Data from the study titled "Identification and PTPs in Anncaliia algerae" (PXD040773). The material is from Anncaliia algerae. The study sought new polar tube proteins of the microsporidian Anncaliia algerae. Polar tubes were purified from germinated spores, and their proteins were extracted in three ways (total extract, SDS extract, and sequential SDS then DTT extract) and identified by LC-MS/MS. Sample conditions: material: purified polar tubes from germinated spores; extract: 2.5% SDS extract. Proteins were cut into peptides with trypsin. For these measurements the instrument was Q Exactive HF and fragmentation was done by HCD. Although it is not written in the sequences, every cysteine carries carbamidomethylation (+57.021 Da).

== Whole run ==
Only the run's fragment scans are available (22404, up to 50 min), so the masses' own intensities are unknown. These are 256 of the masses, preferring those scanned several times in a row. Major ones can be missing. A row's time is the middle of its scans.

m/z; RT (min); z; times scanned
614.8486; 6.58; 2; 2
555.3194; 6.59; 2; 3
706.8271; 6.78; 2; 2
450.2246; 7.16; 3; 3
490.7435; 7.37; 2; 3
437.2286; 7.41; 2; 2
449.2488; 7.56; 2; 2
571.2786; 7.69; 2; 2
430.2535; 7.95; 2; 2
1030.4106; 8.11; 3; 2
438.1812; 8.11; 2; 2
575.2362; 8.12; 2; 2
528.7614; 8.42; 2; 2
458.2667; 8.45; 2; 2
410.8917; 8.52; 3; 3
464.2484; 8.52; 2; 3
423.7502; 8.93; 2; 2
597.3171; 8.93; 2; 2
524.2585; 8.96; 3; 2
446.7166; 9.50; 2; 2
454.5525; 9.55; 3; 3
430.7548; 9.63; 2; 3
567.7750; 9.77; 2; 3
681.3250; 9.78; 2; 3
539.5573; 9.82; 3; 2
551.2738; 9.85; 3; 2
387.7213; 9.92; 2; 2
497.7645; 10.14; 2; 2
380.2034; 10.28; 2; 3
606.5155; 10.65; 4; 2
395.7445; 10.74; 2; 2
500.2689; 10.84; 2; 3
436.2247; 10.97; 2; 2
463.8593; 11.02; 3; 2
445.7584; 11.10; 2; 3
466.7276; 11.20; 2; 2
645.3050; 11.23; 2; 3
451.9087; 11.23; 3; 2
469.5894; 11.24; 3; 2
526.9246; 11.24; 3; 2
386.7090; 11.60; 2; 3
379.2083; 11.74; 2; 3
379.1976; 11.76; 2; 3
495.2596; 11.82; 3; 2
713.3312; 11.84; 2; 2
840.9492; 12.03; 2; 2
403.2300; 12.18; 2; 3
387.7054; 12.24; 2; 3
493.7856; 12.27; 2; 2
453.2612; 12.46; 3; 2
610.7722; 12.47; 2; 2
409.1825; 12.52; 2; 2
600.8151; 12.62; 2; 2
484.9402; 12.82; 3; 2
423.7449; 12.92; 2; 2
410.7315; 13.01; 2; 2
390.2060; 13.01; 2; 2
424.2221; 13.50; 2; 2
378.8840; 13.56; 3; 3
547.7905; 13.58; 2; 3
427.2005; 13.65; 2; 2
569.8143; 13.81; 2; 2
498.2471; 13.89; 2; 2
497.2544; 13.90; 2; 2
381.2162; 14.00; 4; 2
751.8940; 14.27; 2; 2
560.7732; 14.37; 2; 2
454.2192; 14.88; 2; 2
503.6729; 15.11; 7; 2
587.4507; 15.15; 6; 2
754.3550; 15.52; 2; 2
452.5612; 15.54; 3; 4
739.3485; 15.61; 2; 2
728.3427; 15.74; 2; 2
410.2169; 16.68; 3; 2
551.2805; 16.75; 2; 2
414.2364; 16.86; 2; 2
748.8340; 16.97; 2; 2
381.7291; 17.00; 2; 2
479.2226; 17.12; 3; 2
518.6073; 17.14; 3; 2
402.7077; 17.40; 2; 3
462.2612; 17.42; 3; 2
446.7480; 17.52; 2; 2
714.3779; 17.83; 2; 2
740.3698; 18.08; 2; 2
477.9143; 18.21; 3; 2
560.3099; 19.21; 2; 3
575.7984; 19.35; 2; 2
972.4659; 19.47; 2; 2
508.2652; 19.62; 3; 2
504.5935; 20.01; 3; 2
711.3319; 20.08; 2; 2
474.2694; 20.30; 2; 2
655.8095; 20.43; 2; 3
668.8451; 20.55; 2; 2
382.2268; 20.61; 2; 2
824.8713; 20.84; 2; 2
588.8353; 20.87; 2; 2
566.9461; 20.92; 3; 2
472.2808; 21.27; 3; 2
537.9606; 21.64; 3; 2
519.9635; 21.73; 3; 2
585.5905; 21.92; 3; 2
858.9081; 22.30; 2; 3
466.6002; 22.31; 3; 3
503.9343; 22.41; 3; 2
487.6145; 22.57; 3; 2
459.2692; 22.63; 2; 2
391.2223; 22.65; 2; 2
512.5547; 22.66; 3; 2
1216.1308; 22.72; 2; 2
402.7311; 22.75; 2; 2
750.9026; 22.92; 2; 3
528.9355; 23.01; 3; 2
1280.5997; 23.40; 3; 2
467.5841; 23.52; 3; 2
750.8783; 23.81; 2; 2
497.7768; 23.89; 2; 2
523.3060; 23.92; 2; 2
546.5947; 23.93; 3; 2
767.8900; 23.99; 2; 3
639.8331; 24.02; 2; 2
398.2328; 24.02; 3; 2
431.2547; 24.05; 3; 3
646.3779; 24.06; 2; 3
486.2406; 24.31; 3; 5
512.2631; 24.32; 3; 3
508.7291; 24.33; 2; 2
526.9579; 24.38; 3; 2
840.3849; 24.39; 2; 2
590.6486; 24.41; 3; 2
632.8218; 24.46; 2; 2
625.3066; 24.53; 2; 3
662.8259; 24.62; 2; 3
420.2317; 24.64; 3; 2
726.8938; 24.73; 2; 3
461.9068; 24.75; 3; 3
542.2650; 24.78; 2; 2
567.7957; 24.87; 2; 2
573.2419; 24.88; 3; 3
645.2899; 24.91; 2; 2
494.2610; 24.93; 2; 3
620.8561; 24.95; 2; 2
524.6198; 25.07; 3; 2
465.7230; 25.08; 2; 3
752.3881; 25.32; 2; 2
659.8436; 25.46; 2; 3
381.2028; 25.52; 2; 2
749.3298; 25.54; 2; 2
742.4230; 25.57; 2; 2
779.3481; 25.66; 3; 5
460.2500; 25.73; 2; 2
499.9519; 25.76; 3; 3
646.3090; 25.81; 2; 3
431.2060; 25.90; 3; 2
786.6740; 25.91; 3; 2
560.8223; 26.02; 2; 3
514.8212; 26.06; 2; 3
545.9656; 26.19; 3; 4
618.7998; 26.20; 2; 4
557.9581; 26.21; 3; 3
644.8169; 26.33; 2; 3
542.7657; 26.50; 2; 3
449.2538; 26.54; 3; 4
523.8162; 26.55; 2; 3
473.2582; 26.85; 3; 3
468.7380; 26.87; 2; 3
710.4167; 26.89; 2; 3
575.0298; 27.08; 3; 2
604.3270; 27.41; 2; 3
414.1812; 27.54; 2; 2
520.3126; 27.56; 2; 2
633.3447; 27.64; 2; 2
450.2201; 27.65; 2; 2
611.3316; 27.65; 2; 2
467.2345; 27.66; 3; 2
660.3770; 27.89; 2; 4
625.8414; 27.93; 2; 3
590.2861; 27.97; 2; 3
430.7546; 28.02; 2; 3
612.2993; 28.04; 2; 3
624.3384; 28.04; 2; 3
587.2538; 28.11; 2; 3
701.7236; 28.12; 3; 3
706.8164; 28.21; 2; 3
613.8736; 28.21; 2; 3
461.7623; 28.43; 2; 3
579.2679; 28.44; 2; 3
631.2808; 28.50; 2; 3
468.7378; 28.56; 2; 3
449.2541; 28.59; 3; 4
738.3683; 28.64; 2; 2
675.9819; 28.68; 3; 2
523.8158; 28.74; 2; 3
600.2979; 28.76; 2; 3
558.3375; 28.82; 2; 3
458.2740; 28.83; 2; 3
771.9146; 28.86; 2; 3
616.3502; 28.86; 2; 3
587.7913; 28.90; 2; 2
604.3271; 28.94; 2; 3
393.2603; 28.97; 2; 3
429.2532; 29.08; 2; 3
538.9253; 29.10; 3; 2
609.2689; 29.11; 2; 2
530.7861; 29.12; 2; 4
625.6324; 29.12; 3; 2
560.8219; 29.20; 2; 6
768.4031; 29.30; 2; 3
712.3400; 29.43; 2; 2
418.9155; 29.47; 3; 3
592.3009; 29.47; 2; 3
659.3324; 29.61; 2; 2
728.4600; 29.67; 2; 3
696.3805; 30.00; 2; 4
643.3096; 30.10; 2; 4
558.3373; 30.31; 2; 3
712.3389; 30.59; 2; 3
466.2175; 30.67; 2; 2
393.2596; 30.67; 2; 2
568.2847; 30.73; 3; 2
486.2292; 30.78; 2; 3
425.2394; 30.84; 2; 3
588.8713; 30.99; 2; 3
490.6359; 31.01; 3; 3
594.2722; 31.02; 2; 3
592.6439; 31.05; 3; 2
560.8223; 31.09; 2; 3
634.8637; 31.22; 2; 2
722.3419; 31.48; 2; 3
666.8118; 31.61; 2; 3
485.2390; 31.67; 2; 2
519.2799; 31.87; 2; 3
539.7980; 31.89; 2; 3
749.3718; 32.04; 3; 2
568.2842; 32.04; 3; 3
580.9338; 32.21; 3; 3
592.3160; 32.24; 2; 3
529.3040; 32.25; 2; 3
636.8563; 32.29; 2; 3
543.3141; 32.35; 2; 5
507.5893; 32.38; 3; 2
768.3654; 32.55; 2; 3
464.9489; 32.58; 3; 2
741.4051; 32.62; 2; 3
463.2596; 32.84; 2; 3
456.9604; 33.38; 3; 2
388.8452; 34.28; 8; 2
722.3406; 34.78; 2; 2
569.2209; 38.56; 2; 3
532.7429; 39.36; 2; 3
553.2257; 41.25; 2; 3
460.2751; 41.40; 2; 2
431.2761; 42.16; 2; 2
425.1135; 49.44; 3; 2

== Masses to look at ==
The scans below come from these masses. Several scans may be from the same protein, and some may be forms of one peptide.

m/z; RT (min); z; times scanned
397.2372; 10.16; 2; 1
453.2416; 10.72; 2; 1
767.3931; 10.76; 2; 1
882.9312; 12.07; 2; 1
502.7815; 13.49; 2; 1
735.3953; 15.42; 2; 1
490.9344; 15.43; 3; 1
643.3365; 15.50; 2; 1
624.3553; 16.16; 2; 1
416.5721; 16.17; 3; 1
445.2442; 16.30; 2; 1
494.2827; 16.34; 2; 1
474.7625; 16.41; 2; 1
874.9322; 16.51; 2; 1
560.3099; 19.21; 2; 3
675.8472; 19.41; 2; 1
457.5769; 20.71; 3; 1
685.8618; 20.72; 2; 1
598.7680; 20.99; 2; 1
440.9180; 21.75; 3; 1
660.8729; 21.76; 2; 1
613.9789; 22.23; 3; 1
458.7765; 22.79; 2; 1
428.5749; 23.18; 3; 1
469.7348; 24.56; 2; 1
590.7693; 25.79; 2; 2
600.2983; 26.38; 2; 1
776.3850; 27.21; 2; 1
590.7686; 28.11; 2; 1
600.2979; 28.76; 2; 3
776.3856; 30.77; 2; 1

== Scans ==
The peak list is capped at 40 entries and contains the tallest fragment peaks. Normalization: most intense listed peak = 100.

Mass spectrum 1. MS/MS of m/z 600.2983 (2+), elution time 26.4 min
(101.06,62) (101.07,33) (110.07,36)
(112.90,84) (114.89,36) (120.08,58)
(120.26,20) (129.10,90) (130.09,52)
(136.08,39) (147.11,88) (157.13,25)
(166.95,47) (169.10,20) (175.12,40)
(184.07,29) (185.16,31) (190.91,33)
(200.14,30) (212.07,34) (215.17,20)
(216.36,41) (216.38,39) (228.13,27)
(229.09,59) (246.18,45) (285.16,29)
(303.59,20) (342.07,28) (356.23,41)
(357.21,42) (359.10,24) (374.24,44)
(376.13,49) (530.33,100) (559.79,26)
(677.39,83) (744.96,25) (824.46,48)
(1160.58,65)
Ion assignments:
101.07,imm. Q
120.08,imm. F
129.10,y1-H2O
130.09,y1-NH3
147.11,y1
200.14,internal-VQ-CO
212.07,b2-NH3
228.13,internal-VQ
229.09,b2
246.18,y2
285.16,internal-GVQ
356.23,y3-H2O
357.21,y3-NH3
359.10,b3-NH3
374.24,y3
376.13,b3
530.33,y5
677.39,y6
824.46,y7
Putative peptide: NNM[Oxidation]FFGVQVK
Estimated probability: 99%
Source protein: L-type lectin-like domain-containing protein (H312_03082, A0A059EXQ9)

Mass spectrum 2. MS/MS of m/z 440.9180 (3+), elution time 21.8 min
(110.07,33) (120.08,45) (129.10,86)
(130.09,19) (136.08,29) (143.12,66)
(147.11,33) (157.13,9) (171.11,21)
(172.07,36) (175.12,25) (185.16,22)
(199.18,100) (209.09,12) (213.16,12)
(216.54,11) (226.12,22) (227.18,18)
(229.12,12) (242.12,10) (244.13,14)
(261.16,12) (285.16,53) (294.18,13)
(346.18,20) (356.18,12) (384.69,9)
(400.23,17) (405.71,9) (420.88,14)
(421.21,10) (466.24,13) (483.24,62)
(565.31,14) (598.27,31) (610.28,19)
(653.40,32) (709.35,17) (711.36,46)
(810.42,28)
Ion assignments:
110.07,imm. H
175.12,y1
199.18,a2
227.18,b2
242.12,y4²⁺
285.16,internal-ING
346.18,y3
356.18,y6²⁺
405.71,y7²⁺
483.24,y4
598.27,y5
711.36,y6
810.42,y7
Putative peptide: LINGLVLDHGNR
Estimated probability: 99%
Source protein: T-complex protein 1, zeta subunit (H312_01497, A0A059F1E3)

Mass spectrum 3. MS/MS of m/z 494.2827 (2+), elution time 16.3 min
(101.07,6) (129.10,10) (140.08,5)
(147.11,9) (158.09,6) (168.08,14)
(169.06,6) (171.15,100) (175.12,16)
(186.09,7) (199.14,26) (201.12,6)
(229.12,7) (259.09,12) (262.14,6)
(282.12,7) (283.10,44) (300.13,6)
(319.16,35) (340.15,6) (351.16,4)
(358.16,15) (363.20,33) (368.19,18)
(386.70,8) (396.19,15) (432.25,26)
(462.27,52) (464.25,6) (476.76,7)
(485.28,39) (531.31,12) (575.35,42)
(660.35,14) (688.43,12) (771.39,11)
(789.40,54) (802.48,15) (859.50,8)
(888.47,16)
Ion assignments:
101.07,a1
158.09,a2
168.08,b2-H2O
169.06,b2-NH3
175.12,y1
186.09,b2
282.12,b3-H2O
283.10,b3-NH3
300.13,b3
363.20,y3
396.19,b4-NH3
462.27,y4
485.28,precursor-H2O²⁺
575.35,y5
688.43,y6
802.48,y7
859.50,y8
Putative peptide: QGNLLVSTR
Estimated probability: 99%
Source protein: PH domain-containing protein (H312_03647, A0A059EVN3)

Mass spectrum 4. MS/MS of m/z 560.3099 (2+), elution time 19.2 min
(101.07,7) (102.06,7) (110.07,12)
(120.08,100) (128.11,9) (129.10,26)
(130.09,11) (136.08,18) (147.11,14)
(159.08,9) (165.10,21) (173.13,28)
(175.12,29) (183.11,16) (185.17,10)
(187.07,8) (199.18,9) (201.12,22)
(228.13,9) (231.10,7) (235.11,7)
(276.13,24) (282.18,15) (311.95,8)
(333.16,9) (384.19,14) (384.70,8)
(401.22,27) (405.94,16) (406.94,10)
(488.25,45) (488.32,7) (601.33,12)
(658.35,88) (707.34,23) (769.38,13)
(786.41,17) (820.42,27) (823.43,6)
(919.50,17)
Ion assignments:
102.06,imm. E
129.10,y1-H2O
130.09,y1-NH3
147.11,y1
173.13,a2
183.11,b2-H2O
201.12,b2
282.18,b3-H2O
707.34,y6
820.42,y7
919.50,y8
Putative peptide: VTVICAESIK
Estimated probability: 90%
Source protein: Ribosomal protein L13 (H312_01295, A0A059F2R5)

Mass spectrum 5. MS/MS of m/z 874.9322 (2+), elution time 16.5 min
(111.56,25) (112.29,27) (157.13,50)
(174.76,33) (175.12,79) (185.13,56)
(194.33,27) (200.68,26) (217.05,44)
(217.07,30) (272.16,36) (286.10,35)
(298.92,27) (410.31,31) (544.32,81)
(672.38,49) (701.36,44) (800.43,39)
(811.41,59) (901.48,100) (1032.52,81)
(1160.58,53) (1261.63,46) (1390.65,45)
Ion assignments:
157.13,a2
175.12,y1
185.13,b2
272.16,b3
544.32,y5
672.38,y6
800.43,y7
901.48,y8
1032.52,y9
1160.58,y10
1261.63,y11
Putative peptide: ALSSETQMTQQGQAIR
Estimated probability: 99%
Source protein: T-complex protein 1, zeta subunit (H312_01497, A0A059F1E3)

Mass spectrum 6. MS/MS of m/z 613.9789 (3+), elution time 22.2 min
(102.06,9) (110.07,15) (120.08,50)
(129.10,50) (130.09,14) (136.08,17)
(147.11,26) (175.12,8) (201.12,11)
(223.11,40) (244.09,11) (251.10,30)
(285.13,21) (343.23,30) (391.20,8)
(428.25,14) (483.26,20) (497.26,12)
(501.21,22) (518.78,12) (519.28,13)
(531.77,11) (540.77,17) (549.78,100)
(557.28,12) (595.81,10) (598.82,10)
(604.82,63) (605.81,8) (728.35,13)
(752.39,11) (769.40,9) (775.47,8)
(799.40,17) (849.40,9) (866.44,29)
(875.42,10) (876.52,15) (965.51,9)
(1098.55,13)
Ion assignments:
102.06,imm. E
120.08,imm. F
129.10,y1-H2O
130.09,y1-NH3
147.11,y1
483.26,y8²⁺
728.35,b6
752.39,y6
849.40,y7-NH3
866.44,y7
875.42,b7
965.51,y8
Putative peptide: NNKIEEFVNSNEFKK
Estimated probability: 90%
Source protein: Ribosomal protein L13 (H312_01295, A0A059F2R5)

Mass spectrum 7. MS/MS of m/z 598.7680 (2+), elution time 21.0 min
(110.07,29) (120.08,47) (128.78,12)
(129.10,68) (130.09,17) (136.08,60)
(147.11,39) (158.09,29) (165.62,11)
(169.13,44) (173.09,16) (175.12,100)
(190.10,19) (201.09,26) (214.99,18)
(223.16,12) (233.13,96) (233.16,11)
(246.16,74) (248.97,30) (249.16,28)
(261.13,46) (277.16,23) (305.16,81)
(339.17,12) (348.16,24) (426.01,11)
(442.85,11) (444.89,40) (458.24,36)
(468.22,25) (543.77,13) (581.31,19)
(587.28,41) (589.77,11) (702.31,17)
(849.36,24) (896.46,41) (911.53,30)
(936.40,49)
Ion assignments:
120.08,imm. F
158.09,y1-NH3
175.12,y1
233.13,a2
246.16,y2
261.13,b2
348.16,b3
458.24,y4
587.28,y5
702.31,y6
849.36,y7
936.40,y8
Putative peptide: M[Oxidation]LSFDEPDAR
Estimated probability: 99%
Source protein: PH domain-containing protein (H312_03647, A0A059EVN3)

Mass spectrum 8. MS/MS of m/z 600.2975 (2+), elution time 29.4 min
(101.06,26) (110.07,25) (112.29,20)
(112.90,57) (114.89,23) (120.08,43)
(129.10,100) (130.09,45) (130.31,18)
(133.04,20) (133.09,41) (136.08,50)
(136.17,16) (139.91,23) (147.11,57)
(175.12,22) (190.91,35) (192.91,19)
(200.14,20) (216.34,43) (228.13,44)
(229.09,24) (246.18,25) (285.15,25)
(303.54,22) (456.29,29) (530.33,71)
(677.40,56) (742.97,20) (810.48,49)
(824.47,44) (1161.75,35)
Same precursor as scan 1, but 3 min later. Recurring here: scan 1's b2, y1, y2, y5, y6 and y7.
Ion assignments:
120.08,imm. F
129.10,y1-H2O
130.09,y1-NH3
147.11,y1
229.09,b2
246.18,y2
285.15,internal-GVQ
456.29,y4-NH3
530.33,y5
677.40,y6
824.47,y7
Putative peptide: NNM[Oxidation]FFGVQVK
Estimated probability: 99%
Source protein: L-type lectin-like domain-containing protein (H312_03082, A0A059EXQ9)

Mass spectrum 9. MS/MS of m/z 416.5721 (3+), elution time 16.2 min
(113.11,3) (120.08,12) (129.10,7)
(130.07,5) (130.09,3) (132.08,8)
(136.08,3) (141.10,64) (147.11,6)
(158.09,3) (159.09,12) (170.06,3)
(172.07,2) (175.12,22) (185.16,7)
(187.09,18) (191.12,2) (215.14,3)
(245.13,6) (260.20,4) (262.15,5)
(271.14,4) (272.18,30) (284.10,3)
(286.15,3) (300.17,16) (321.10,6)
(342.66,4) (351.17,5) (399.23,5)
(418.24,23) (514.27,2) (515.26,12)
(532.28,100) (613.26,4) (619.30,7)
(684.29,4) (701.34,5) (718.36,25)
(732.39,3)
Ion assignments:
129.10,y1-H2O
130.09,y1-NH3
147.11,y1
260.20,y2
Putative peptide: KVTVICAESIK
Estimated probability: 60%
Could also be: anything else (confidence 40%)
Source protein: Ribosomal protein L13 (H312_01295, A0A059F2R5), if the peptide is right

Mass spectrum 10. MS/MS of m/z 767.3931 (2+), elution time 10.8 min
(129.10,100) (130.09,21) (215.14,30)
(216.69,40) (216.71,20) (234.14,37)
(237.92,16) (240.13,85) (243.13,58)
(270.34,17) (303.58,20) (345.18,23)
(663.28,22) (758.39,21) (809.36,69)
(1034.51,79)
Ion assignments:
129.10,y1-H2O
130.09,y1-NH3
215.14,a2
234.14,y2
243.13,b2
345.18,y3-H2O
758.39,precursor-H2O²⁺
809.36,y7
1034.51,y9
Putative peptide: LEEKPKPSFDESK
Estimated probability: 90%
Source protein: PH domain-containing protein (H312_03647, A0A059EVN3)

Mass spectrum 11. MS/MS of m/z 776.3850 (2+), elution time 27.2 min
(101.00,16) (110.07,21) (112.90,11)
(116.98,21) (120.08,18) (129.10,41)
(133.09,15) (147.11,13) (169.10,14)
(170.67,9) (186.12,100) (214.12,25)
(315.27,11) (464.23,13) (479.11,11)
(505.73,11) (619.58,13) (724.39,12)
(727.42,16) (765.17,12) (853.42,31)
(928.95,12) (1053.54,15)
Ion assignments:
120.08,imm. F
129.10,y1-H2O
147.11,y1
186.12,a2
214.12,b2
464.23,y4
724.39,y6
853.42,y7
1053.54,y9
Putative peptide: NVNGNSIEFLSTEK
Estimated probability: 90%
Source protein: PH domain-containing protein (H312_03647, A0A059EVN3)

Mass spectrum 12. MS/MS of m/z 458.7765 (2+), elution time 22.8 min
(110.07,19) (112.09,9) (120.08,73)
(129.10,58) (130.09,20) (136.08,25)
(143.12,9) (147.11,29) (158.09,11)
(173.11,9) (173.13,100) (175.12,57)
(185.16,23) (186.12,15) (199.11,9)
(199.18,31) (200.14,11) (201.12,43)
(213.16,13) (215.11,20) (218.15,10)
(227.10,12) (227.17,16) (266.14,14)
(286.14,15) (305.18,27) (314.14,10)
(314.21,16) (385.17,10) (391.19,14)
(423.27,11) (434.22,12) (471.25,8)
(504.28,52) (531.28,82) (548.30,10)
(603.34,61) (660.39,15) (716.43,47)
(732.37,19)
Ion assignments:
112.09,imm. R-NH3
158.09,y1-NH3
173.13,a2
175.12,y1
201.12,b2
314.21,b3
391.19,y3
504.28,y4
603.34,y5
716.43,y6
Putative peptide: SLIVISER
Estimated probability: 98%
Source protein: T-complex protein 1, zeta subunit (H312_01497, A0A059F1E3)

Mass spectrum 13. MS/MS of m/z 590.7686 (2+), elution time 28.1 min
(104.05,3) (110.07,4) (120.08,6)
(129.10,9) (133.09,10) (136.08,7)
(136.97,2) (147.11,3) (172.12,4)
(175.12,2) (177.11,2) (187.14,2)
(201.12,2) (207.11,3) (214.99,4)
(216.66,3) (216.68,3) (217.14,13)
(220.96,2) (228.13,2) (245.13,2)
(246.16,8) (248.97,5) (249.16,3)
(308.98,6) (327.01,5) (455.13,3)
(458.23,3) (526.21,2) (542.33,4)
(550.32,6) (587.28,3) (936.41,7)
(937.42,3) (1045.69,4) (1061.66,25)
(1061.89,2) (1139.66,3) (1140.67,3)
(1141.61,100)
Against scan 7, the neutral mass is about 16.00 Da lighter. Recurring here: that scan's y1, y2, y4, y5 and y8. Shifted by that mass: that scan's b2 to 245.13.
Ion assignments:
104.05,imm. M
120.08,imm. F
175.12,y1
217.14,a2
245.13,b2
246.16,y2
458.23,y4
587.28,y5
936.41,y8
Putative peptide: MLSFDEPDAR
Estimated probability: 98%
Source protein: PH domain-containing protein (H312_03647, A0A059EVN3)

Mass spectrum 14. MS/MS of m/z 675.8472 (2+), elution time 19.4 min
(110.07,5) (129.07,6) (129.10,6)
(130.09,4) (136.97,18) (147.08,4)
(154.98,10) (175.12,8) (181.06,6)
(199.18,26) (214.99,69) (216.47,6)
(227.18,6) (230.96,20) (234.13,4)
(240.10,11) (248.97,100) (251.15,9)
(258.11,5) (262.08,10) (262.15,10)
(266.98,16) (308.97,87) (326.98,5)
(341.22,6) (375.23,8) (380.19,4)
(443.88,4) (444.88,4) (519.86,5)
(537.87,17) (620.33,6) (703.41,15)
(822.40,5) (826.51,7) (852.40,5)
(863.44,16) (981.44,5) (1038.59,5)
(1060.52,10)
Ion assignments:
175.12,y1
199.18,a2
227.18,b2
262.15,y2
341.22,b3
375.23,y3
703.41,y7
863.44,y8
1060.52,y10-CH4SO
Putative peptide: LINM[Oxidation]CGGTIISR
Estimated probability: 99%
Source protein: T-complex protein 1, zeta subunit (H312_01497, A0A059F1E3)

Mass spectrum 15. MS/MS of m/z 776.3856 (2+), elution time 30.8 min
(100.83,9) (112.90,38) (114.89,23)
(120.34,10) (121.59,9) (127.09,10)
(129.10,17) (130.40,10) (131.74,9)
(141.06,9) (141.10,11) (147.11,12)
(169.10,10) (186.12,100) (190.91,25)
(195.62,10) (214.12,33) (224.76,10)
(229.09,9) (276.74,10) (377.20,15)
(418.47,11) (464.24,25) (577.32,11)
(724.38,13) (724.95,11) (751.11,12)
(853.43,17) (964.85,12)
The same precursor as scan 11, but 4 min later. The peaks in common include that scan's b2, y1, y4, y6 and y7.
Ion assignments:
129.10,y1-H2O
147.11,y1
186.12,a2
214.12,b2
377.20,y3
464.24,y4
577.32,y5
724.38,y6
853.43,y7
Putative peptide: NVNGNSIEFLSTEK
Estimated probability: 99%
Source protein: PH domain-containing protein (H312_03647, A0A059EVN3)

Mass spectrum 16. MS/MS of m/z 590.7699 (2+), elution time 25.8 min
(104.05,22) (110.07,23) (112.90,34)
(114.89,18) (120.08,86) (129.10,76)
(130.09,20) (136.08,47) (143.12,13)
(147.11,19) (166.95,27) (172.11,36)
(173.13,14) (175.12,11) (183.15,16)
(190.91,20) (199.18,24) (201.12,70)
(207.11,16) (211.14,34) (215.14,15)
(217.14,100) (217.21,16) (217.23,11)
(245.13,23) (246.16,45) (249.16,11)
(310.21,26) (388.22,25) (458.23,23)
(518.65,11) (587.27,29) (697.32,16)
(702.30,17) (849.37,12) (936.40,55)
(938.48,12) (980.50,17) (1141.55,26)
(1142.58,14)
Same precursor as scan 13, but 2 min earlier. Recurring here: scan 13's b2, y1, y2, y4, y5 and y8.
Ion assignments:
104.05,imm. M
120.08,imm. F
175.12,y1
217.14,a2
245.13,b2
246.16,y2
458.23,y4
587.27,y5
702.30,y6
849.37,y7
936.40,y8
Putative peptide: MLSFDEPDAR
Estimated probability: 99%
Source protein: PH domain-containing protein (H312_03647, A0A059EVN3)

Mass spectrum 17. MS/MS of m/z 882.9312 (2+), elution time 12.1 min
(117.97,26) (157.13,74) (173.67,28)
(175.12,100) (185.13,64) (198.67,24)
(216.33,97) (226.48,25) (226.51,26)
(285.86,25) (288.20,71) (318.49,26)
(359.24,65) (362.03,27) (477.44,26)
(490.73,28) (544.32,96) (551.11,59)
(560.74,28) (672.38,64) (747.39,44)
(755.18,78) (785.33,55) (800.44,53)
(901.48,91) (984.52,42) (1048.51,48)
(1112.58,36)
Against scan 5, the neutral mass is about 16.00 Da heavier. Shared peaks include that scan's b2, y1, y5, y6, y7 and y8.
Ion assignments:
157.13,a2
175.12,y1
185.13,b2
288.20,y2
359.24,y3
544.32,y5
672.38,y6
800.44,y7
901.48,y8
984.52,y9-CH4SO
1112.58,y10-CH4SO
Putative peptide: ALSSETQM[Oxidation]TQQGQAIR
Estimated probability: 99%
Source protein: T-complex protein 1, zeta subunit (H312_01497, A0A059F1E3)

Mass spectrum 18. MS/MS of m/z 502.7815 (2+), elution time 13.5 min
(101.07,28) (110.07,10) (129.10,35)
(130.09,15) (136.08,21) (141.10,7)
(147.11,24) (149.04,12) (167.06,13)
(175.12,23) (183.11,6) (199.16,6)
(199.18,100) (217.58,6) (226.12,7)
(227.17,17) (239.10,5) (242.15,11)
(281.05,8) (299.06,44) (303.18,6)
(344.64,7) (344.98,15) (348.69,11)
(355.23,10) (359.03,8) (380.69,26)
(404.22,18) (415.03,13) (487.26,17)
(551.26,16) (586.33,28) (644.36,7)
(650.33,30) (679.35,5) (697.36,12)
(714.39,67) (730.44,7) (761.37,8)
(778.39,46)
Ion assignments:
101.07,imm. Q
175.12,y1
199.18,a2
227.17,b2
303.18,y2
355.23,b3
380.69,y6-H2O²⁺
404.22,y3
487.26,y4-CH4SO
551.26,y4
586.33,y5-CH4SO
650.33,y5
714.39,y6-CH4SO
761.37,y6-NH3
778.39,y6
Putative peptide: LIQVM[Oxidation]TQR
Estimated probability: 99%
Source protein: T-complex protein 1, zeta subunit (H312_01497, A0A059F1E3)

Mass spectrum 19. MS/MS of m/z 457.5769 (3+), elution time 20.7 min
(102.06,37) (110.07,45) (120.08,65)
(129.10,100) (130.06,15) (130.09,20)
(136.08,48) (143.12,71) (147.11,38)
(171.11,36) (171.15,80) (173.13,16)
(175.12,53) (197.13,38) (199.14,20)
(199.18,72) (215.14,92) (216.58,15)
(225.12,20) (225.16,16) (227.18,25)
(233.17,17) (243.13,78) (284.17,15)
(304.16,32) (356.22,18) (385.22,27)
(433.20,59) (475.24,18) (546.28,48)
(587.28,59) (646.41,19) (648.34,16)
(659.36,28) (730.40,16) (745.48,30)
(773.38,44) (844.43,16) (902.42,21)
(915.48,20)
Ion assignments:
102.06,imm. E
110.07,imm. H
129.10,y1-H2O
130.09,y1-NH3
147.11,y1
199.18,a2
227.18,b2
284.17,y2
356.22,b3
385.22,y3
587.28,y5
773.38,y7
902.42,y8
Putative peptide: ILELESVSDTHK
Estimated probability: 99%
Source protein: Uncharacterized protein (H312_00145, A0A059F5U5)

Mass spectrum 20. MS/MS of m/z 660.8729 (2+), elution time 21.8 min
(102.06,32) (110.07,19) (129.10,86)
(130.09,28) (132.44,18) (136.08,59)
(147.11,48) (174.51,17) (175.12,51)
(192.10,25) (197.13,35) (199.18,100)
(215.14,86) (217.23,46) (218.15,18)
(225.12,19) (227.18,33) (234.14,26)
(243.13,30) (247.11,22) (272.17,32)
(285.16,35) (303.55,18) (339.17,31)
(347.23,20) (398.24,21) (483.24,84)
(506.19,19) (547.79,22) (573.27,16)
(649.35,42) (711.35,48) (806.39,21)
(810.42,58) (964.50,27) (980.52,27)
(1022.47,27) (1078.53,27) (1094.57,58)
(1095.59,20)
The same neutral mass as scan 2, in a different charge state and at about the same time. The peaks in common include that scan's b2, y1, y4, y6 and y7.
Ion assignments:
110.07,imm. H
175.12,y1
199.18,a2
227.18,b2
285.16,internal-ING
398.24,b4
483.24,y4
547.79,y10²⁺
711.35,y6
810.42,y7
980.52,y9
1094.57,y10
Putative peptide: LINGLVLDHGNR
Estimated probability: 99%
Source protein: T-complex protein 1, zeta subunit (H312_01497, A0A059F1E3)

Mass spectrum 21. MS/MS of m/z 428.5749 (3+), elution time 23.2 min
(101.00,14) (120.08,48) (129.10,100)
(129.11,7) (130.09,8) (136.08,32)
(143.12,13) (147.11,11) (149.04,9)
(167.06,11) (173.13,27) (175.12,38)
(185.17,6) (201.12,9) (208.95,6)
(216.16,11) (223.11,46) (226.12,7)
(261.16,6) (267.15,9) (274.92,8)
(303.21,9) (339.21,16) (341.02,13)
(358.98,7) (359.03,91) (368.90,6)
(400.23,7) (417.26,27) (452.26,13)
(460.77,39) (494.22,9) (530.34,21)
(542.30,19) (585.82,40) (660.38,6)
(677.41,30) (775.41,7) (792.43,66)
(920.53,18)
Ion assignments:
120.08,imm. F
129.11,imm. R
136.08,imm. Y
173.13,a2
175.12,y1
201.12,b2
261.16,internal-FL
303.21,y2
339.21,y5²⁺
400.23,y3-NH3
417.26,y3
452.26,y7-NH3²⁺
460.77,y7²⁺
494.22,internal-SYKD
530.34,y4
542.30,y8²⁺
585.82,y9²⁺
660.38,y5-NH3
677.41,y5
775.41,y6-NH3
792.43,y6
920.53,y7
Putative peptide: LSYKDFLNKR
Estimated probability: 99%
Source protein: Ribosomal protein L13 (H312_01295, A0A059F2R5)

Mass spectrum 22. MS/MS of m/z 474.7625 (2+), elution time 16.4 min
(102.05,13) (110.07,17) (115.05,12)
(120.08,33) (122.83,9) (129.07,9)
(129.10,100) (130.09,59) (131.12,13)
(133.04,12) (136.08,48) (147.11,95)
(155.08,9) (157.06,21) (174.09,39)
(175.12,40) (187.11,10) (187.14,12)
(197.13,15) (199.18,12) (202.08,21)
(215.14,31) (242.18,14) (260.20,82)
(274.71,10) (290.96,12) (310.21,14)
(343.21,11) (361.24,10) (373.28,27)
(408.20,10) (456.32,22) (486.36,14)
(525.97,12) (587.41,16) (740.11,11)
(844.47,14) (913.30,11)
Ion assignments:
129.10,y1-H2O
130.09,y1-NH3
133.04,imm. C(cam)
147.11,y1
174.09,a2
202.08,b2
260.20,y2
373.28,y3
486.36,y4
587.41,y5
Putative peptide: NSCTILIK
Estimated probability: 95%
Source protein: T-complex protein 1, zeta subunit (H312_01497, A0A059F1E3)

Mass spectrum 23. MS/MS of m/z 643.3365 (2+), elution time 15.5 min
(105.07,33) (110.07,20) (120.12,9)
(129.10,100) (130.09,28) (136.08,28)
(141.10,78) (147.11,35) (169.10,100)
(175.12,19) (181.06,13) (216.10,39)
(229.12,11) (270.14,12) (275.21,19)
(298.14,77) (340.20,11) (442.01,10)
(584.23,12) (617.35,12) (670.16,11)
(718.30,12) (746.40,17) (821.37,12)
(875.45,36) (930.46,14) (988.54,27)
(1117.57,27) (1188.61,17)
Ion assignments:
129.10,y1-H2O
130.09,y1-NH3
141.10,a2
147.11,y1
169.10,b2
270.14,a3
275.21,y2
298.14,b3
617.35,y5
746.40,y6
875.45,y7
988.54,y8
1117.57,y9
1188.61,y10
Putative peptide: PAEIEEENVKK
Estimated probability: 99%
Source protein: PH domain-containing protein (H312_03647, A0A059EVN3)

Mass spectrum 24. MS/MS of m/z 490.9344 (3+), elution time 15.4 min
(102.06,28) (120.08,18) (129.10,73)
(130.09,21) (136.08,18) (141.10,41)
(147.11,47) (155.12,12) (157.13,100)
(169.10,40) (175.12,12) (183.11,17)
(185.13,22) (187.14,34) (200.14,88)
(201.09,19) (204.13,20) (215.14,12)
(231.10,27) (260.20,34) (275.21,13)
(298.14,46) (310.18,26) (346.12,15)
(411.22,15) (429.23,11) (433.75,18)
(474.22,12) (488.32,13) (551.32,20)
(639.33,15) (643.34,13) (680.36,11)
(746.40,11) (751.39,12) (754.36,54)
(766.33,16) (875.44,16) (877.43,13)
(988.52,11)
Ion assignments:
102.06,imm. E
129.10,y1-H2O
130.09,y1-NH3
147.11,y1
157.13,a2
185.13,b2
275.21,y2
298.14,internal-PAE
411.22,internal-IPAE
429.23,y7-H2O²⁺
488.32,y4
643.34,y11²⁺
746.40,y6
875.44,y7
988.52,y8
Putative peptide: AIPAEIEEENVKK at M+1
Estimated probability: 99%
Source protein: PH domain-containing protein (H312_03647, A0A059EVN3)

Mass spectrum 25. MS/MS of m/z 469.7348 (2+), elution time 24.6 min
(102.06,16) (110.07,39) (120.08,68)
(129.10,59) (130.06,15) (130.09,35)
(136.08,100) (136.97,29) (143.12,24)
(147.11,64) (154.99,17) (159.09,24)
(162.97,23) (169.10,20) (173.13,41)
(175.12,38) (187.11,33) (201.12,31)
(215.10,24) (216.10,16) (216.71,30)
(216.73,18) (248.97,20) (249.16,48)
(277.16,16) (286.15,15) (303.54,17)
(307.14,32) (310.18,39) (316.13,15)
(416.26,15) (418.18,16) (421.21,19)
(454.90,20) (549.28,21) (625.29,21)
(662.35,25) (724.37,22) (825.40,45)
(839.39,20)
Ion assignments:
102.06,imm. E
129.10,y1-H2O
130.09,y1-NH3
136.08,imm. Y
147.11,y1
159.09,imm. W
187.11,a2
215.10,b2
310.18,y2
421.21,y3-H2O
625.29,y4
839.39,y6
Putative peptide: VDVWEYK
Estimated probability: 85%
Could also be: anything else (confidence 15%)
Source protein: Man1/Src1 C-terminal domain-containing protein (H312_00638, A0A059F4E7)

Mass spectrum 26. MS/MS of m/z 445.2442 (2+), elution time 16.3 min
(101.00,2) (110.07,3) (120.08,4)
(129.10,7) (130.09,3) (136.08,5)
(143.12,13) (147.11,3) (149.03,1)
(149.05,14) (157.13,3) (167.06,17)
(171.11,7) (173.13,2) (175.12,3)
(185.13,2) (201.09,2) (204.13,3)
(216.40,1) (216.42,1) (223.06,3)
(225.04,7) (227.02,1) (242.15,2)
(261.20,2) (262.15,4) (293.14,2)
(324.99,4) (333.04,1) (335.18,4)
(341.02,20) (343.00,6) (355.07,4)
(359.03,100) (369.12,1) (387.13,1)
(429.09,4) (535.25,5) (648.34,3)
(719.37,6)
Ion assignments:
129.10,y1-H2O
130.09,y1-NH3
143.12,a2
147.11,y1
171.11,b2
204.13,y2
242.15,b3
335.18,y3
535.25,y5
648.34,y6
719.37,y7
Putative peptide: AVAIAEMGK
Estimated probability: 99%
Source protein: T-complex protein 1, zeta subunit (H312_01497, A0A059F1E3)

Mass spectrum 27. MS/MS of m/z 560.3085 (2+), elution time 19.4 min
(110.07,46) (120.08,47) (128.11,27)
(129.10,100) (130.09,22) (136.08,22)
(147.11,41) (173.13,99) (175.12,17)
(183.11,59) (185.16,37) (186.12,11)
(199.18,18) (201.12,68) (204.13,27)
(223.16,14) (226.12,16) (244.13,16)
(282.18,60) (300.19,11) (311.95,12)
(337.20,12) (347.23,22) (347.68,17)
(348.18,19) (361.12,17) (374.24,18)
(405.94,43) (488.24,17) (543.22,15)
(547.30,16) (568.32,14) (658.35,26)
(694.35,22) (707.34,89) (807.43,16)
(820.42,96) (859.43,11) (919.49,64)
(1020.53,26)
The same precursor as scan 4 and at about the same time. Shared peaks include that scan's b2, y1, y6, y7 and y8.
Ion assignments:
129.10,y1-H2O
130.09,y1-NH3
147.11,y1
173.13,a2
183.11,b2-H2O
201.12,b2
282.18,b3-H2O
300.19,b3
347.23,y3
361.12,internal-CAE
547.30,y5
707.34,y6
820.42,y7
919.49,y8
1020.53,y9
Putative peptide: VTVICAESIK
Estimated probability: 99%
Source protein: Ribosomal protein L13 (H312_01295, A0A059F2R5)

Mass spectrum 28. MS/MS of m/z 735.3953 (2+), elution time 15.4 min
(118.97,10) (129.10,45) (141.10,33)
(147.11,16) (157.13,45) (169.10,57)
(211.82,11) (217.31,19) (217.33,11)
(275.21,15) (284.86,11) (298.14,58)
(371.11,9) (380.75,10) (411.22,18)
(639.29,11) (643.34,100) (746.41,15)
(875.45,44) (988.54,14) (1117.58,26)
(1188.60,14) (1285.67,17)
Against scan 23, the neutral mass is about 184.12 Da heavier. Shared peaks include scan 23's y1, y2, y6, y7, y8, y9 and y10.
Ion assignments:
129.10,y1-H2O
141.10,internal-PA-CO
147.11,y1
157.13,a2
169.10,internal-PA
275.21,y2
298.14,internal-PAE
411.22,internal-IPAE
643.34,y11²⁺
746.41,y6
875.45,y7
988.54,y8
1117.58,y9
1188.60,y10
1285.67,y11
Putative peptide: AIPAEIEEENVKK
Estimated probability: 99%
Source protein: PH domain-containing protein (H312_03647, A0A059EVN3)

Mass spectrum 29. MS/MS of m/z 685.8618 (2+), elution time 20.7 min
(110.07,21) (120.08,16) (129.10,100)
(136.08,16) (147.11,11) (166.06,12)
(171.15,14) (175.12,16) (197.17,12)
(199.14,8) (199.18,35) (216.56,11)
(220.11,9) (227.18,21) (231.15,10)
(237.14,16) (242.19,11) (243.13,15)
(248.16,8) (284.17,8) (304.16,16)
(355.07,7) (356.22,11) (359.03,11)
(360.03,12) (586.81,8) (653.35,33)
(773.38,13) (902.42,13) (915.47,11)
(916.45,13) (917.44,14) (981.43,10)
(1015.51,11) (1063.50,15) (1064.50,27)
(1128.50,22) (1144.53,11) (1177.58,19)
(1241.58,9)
Same neutral mass as scan 19, in a different charge state and at about the same time. Shared peaks include that scan's b2, b3, y1, y2, y7 and y8.
Ion assignments:
110.07,imm. H
129.10,y1-H2O
147.11,y1
199.18,a2
227.18,b2
284.17,y2
356.22,b3
773.38,y7
902.42,y8
1015.51,y9
1144.53,y10
Putative peptide: ILELESVSDTHK
Estimated probability: 99%
Source protein: Uncharacterized protein (H312_00145, A0A059F5U5)

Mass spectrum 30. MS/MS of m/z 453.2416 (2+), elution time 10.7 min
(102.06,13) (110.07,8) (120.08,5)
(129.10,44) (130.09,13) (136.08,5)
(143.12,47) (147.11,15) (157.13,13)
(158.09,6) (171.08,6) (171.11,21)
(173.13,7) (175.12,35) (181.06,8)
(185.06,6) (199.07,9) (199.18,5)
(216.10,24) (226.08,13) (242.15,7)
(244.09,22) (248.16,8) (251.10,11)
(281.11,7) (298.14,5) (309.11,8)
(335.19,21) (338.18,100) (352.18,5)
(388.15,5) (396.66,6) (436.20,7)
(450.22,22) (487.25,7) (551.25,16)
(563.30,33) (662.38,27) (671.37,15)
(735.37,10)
Relative to scan 26, this peptide measures about 15.99 Da heavier. Recurring here: scan 26's b2, b3 and y1. Shifted by that mass: that scan's y5 to 551.25, y7 to 735.37.
Ion assignments:
102.06,imm. E
129.10,y1-H2O
130.09,y1-NH3
143.12,a2
147.11,y1
171.11,b2
242.15,b3
487.25,y5-CH4SO
551.25,y5
671.37,y7-CH4SO
735.37,y7
Putative peptide: AVAIAEM[Oxidation]GK
Estimated probability: 98%
Source protein: T-complex protein 1, zeta subunit (H312_01497, A0A059F1E3)

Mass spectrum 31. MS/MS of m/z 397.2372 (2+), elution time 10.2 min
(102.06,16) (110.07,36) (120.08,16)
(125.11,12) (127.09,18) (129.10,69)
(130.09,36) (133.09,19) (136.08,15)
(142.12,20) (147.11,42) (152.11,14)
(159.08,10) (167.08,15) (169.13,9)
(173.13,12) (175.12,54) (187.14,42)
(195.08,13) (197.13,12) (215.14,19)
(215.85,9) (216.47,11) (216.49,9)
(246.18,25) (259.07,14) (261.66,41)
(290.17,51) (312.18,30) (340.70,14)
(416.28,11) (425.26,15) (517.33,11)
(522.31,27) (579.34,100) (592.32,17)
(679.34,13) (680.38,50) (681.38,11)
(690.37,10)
Ion assignments:
110.07,imm. H
159.08,internal-TG
175.12,y1
187.14,a2
197.13,b2-H2O
215.14,b2
261.66,y4²⁺
290.17,y5²⁺
312.18,y2
340.70,y6²⁺
425.26,y3
522.31,y4
579.34,y5
680.38,y6
Putative peptide: LTGPIHR
Estimated probability: 95%
Source protein: Ribosomal protein L13 (H312_01295, A0A059F2R5)

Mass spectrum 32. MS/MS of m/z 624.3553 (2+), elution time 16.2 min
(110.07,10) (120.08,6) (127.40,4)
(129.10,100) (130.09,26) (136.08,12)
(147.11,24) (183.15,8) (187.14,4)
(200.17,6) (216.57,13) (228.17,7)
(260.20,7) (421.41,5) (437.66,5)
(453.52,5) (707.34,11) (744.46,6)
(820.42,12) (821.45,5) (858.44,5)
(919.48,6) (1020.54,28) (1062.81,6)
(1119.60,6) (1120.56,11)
Relative to scan 4, this peptide measures about 128.09 Da heavier. The peaks in common include scan 4's y1, y6, y7 and y8.
Ion assignments:
129.10,y1-H2O
130.09,y1-NH3
147.11,y1
200.17,a2
228.17,b2
260.20,y2
707.34,y6
820.42,y7
919.48,y8
1020.54,y9
1119.60,y10
Putative peptide: KVTVICAESIK
Estimated probability: 99%
Source protein: Ribosomal protein L13 (H312_01295, A0A059F2R5)

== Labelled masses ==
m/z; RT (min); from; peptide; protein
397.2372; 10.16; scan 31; LTGPIHR; Ribosomal protein L13 (A0A059F2R5)
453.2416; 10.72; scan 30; AVAIAEM[Oxidation]GK; T-complex protein 1, zeta subunit (A0A059F1E3)
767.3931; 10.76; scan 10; LEEKPKPSFDESK; PH domain-containing protein (A0A059EVN3)
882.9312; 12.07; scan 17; ALSSETQM[Oxidation]TQQGQAIR; T-complex protein 1, zeta subunit (A0A059F1E3)
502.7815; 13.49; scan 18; LIQVM[Oxidation]TQR; T-complex protein 1, zeta subunit (A0A059F1E3)
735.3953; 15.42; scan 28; AIPAEIEEENVKK; PH domain-containing protein (A0A059EVN3)
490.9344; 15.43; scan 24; AIPAEIEEENVKK at M+1; PH domain-containing protein (A0A059EVN3)
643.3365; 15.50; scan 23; PAEIEEENVKK; PH domain-containing protein (A0A059EVN3)
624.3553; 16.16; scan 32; KVTVICAESIK; Ribosomal protein L13 (A0A059F2R5)
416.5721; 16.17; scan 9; KVTVICAESIK (uncertain); Ribosomal protein L13 (A0A059F2R5), if the peptide is right
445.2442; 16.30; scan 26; AVAIAEMGK; T-complex protein 1, zeta subunit (A0A059F1E3)
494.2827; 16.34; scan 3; QGNLLVSTR; PH domain-containing protein (A0A059EVN3)
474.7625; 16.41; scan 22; NSCTILIK; T-complex protein 1, zeta subunit (A0A059F1E3)
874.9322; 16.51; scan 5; ALSSETQMTQQGQAIR; T-complex protein 1, zeta subunit (A0A059F1E3)
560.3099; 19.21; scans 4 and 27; VTVICAESIK; Ribosomal protein L13 (A0A059F2R5)
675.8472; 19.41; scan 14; LINM[Oxidation]CGGTIISR; T-complex protein 1, zeta subunit (A0A059F1E3)
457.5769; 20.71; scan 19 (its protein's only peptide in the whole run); ILELESVSDTHK; Uncharacterized protein (A0A059F5U5) (rests on one peptide)
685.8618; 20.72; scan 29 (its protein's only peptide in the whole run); ILELESVSDTHK; Uncharacterized protein (A0A059F5U5) (rests on one peptide)
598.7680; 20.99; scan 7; M[Oxidation]LSFDEPDAR; PH domain-containing protein (A0A059EVN3)
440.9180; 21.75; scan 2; LINGLVLDHGNR; T-complex protein 1, zeta subunit (A0A059F1E3)
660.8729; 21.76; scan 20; LINGLVLDHGNR; T-complex protein 1, zeta subunit (A0A059F1E3)
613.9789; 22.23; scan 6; NNKIEEFVNSNEFKK; Ribosomal protein L13 (A0A059F2R5)
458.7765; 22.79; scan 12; SLIVISER; T-complex protein 1, zeta subunit (A0A059F1E3)
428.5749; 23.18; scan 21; LSYKDFLNKR; Ribosomal protein L13 (A0A059F2R5)
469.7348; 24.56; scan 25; VDVWEYK; Man1/Src1 C-terminal domain-containing protein (A0A059F4E7)
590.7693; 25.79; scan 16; MLSFDEPDAR; PH domain-containing protein (A0A059EVN3)
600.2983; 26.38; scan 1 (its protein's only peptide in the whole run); NNM[Oxidation]FFGVQVK; L-type lectin-like domain-containing protein (A0A059EXQ9) (rests on one peptide)
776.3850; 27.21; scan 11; NVNGNSIEFLSTEK; PH domain-containing protein (A0A059EVN3)
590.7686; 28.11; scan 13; MLSFDEPDAR; PH domain-containing protein (A0A059EVN3)
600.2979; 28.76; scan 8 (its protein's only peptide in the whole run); NNM[Oxidation]FFGVQVK; L-type lectin-like domain-containing protein (A0A059EXQ9) (rests on one peptide)
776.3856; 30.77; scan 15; NVNGNSIEFLSTEK; PH domain-containing protein (A0A059EVN3)

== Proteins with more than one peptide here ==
- Scans 2, 5, 12, 14, 17, 18, 20, 22, 26 and 30: 7 peptides of T-complex protein 1, zeta subunit (H312_01497, A0A059F1E3). These scans cover residues 2-17, 197-208, 262-270, 278-285, 314-325, 360-367 and 408-415 of its 505 residues.
- Scans 3, 7, 10, 11, 13, 15, 16, 23, 24 and 28: 6 peptides of PH domain-containing protein (H312_03647, A0A059EVN3). These scans cover residues 156-168, 181-193, 201-209, 270-283 and 311-320 of its 336 residues.
- Scans 4, 6, 21, 27, 31 and 32: 5 peptides of Ribosomal protein L13 (H312_01295, A0A059F2R5). These scans cover residues 31-48, 51-60 and 174-188 of its 190 residues. Scan 9 may belong here too.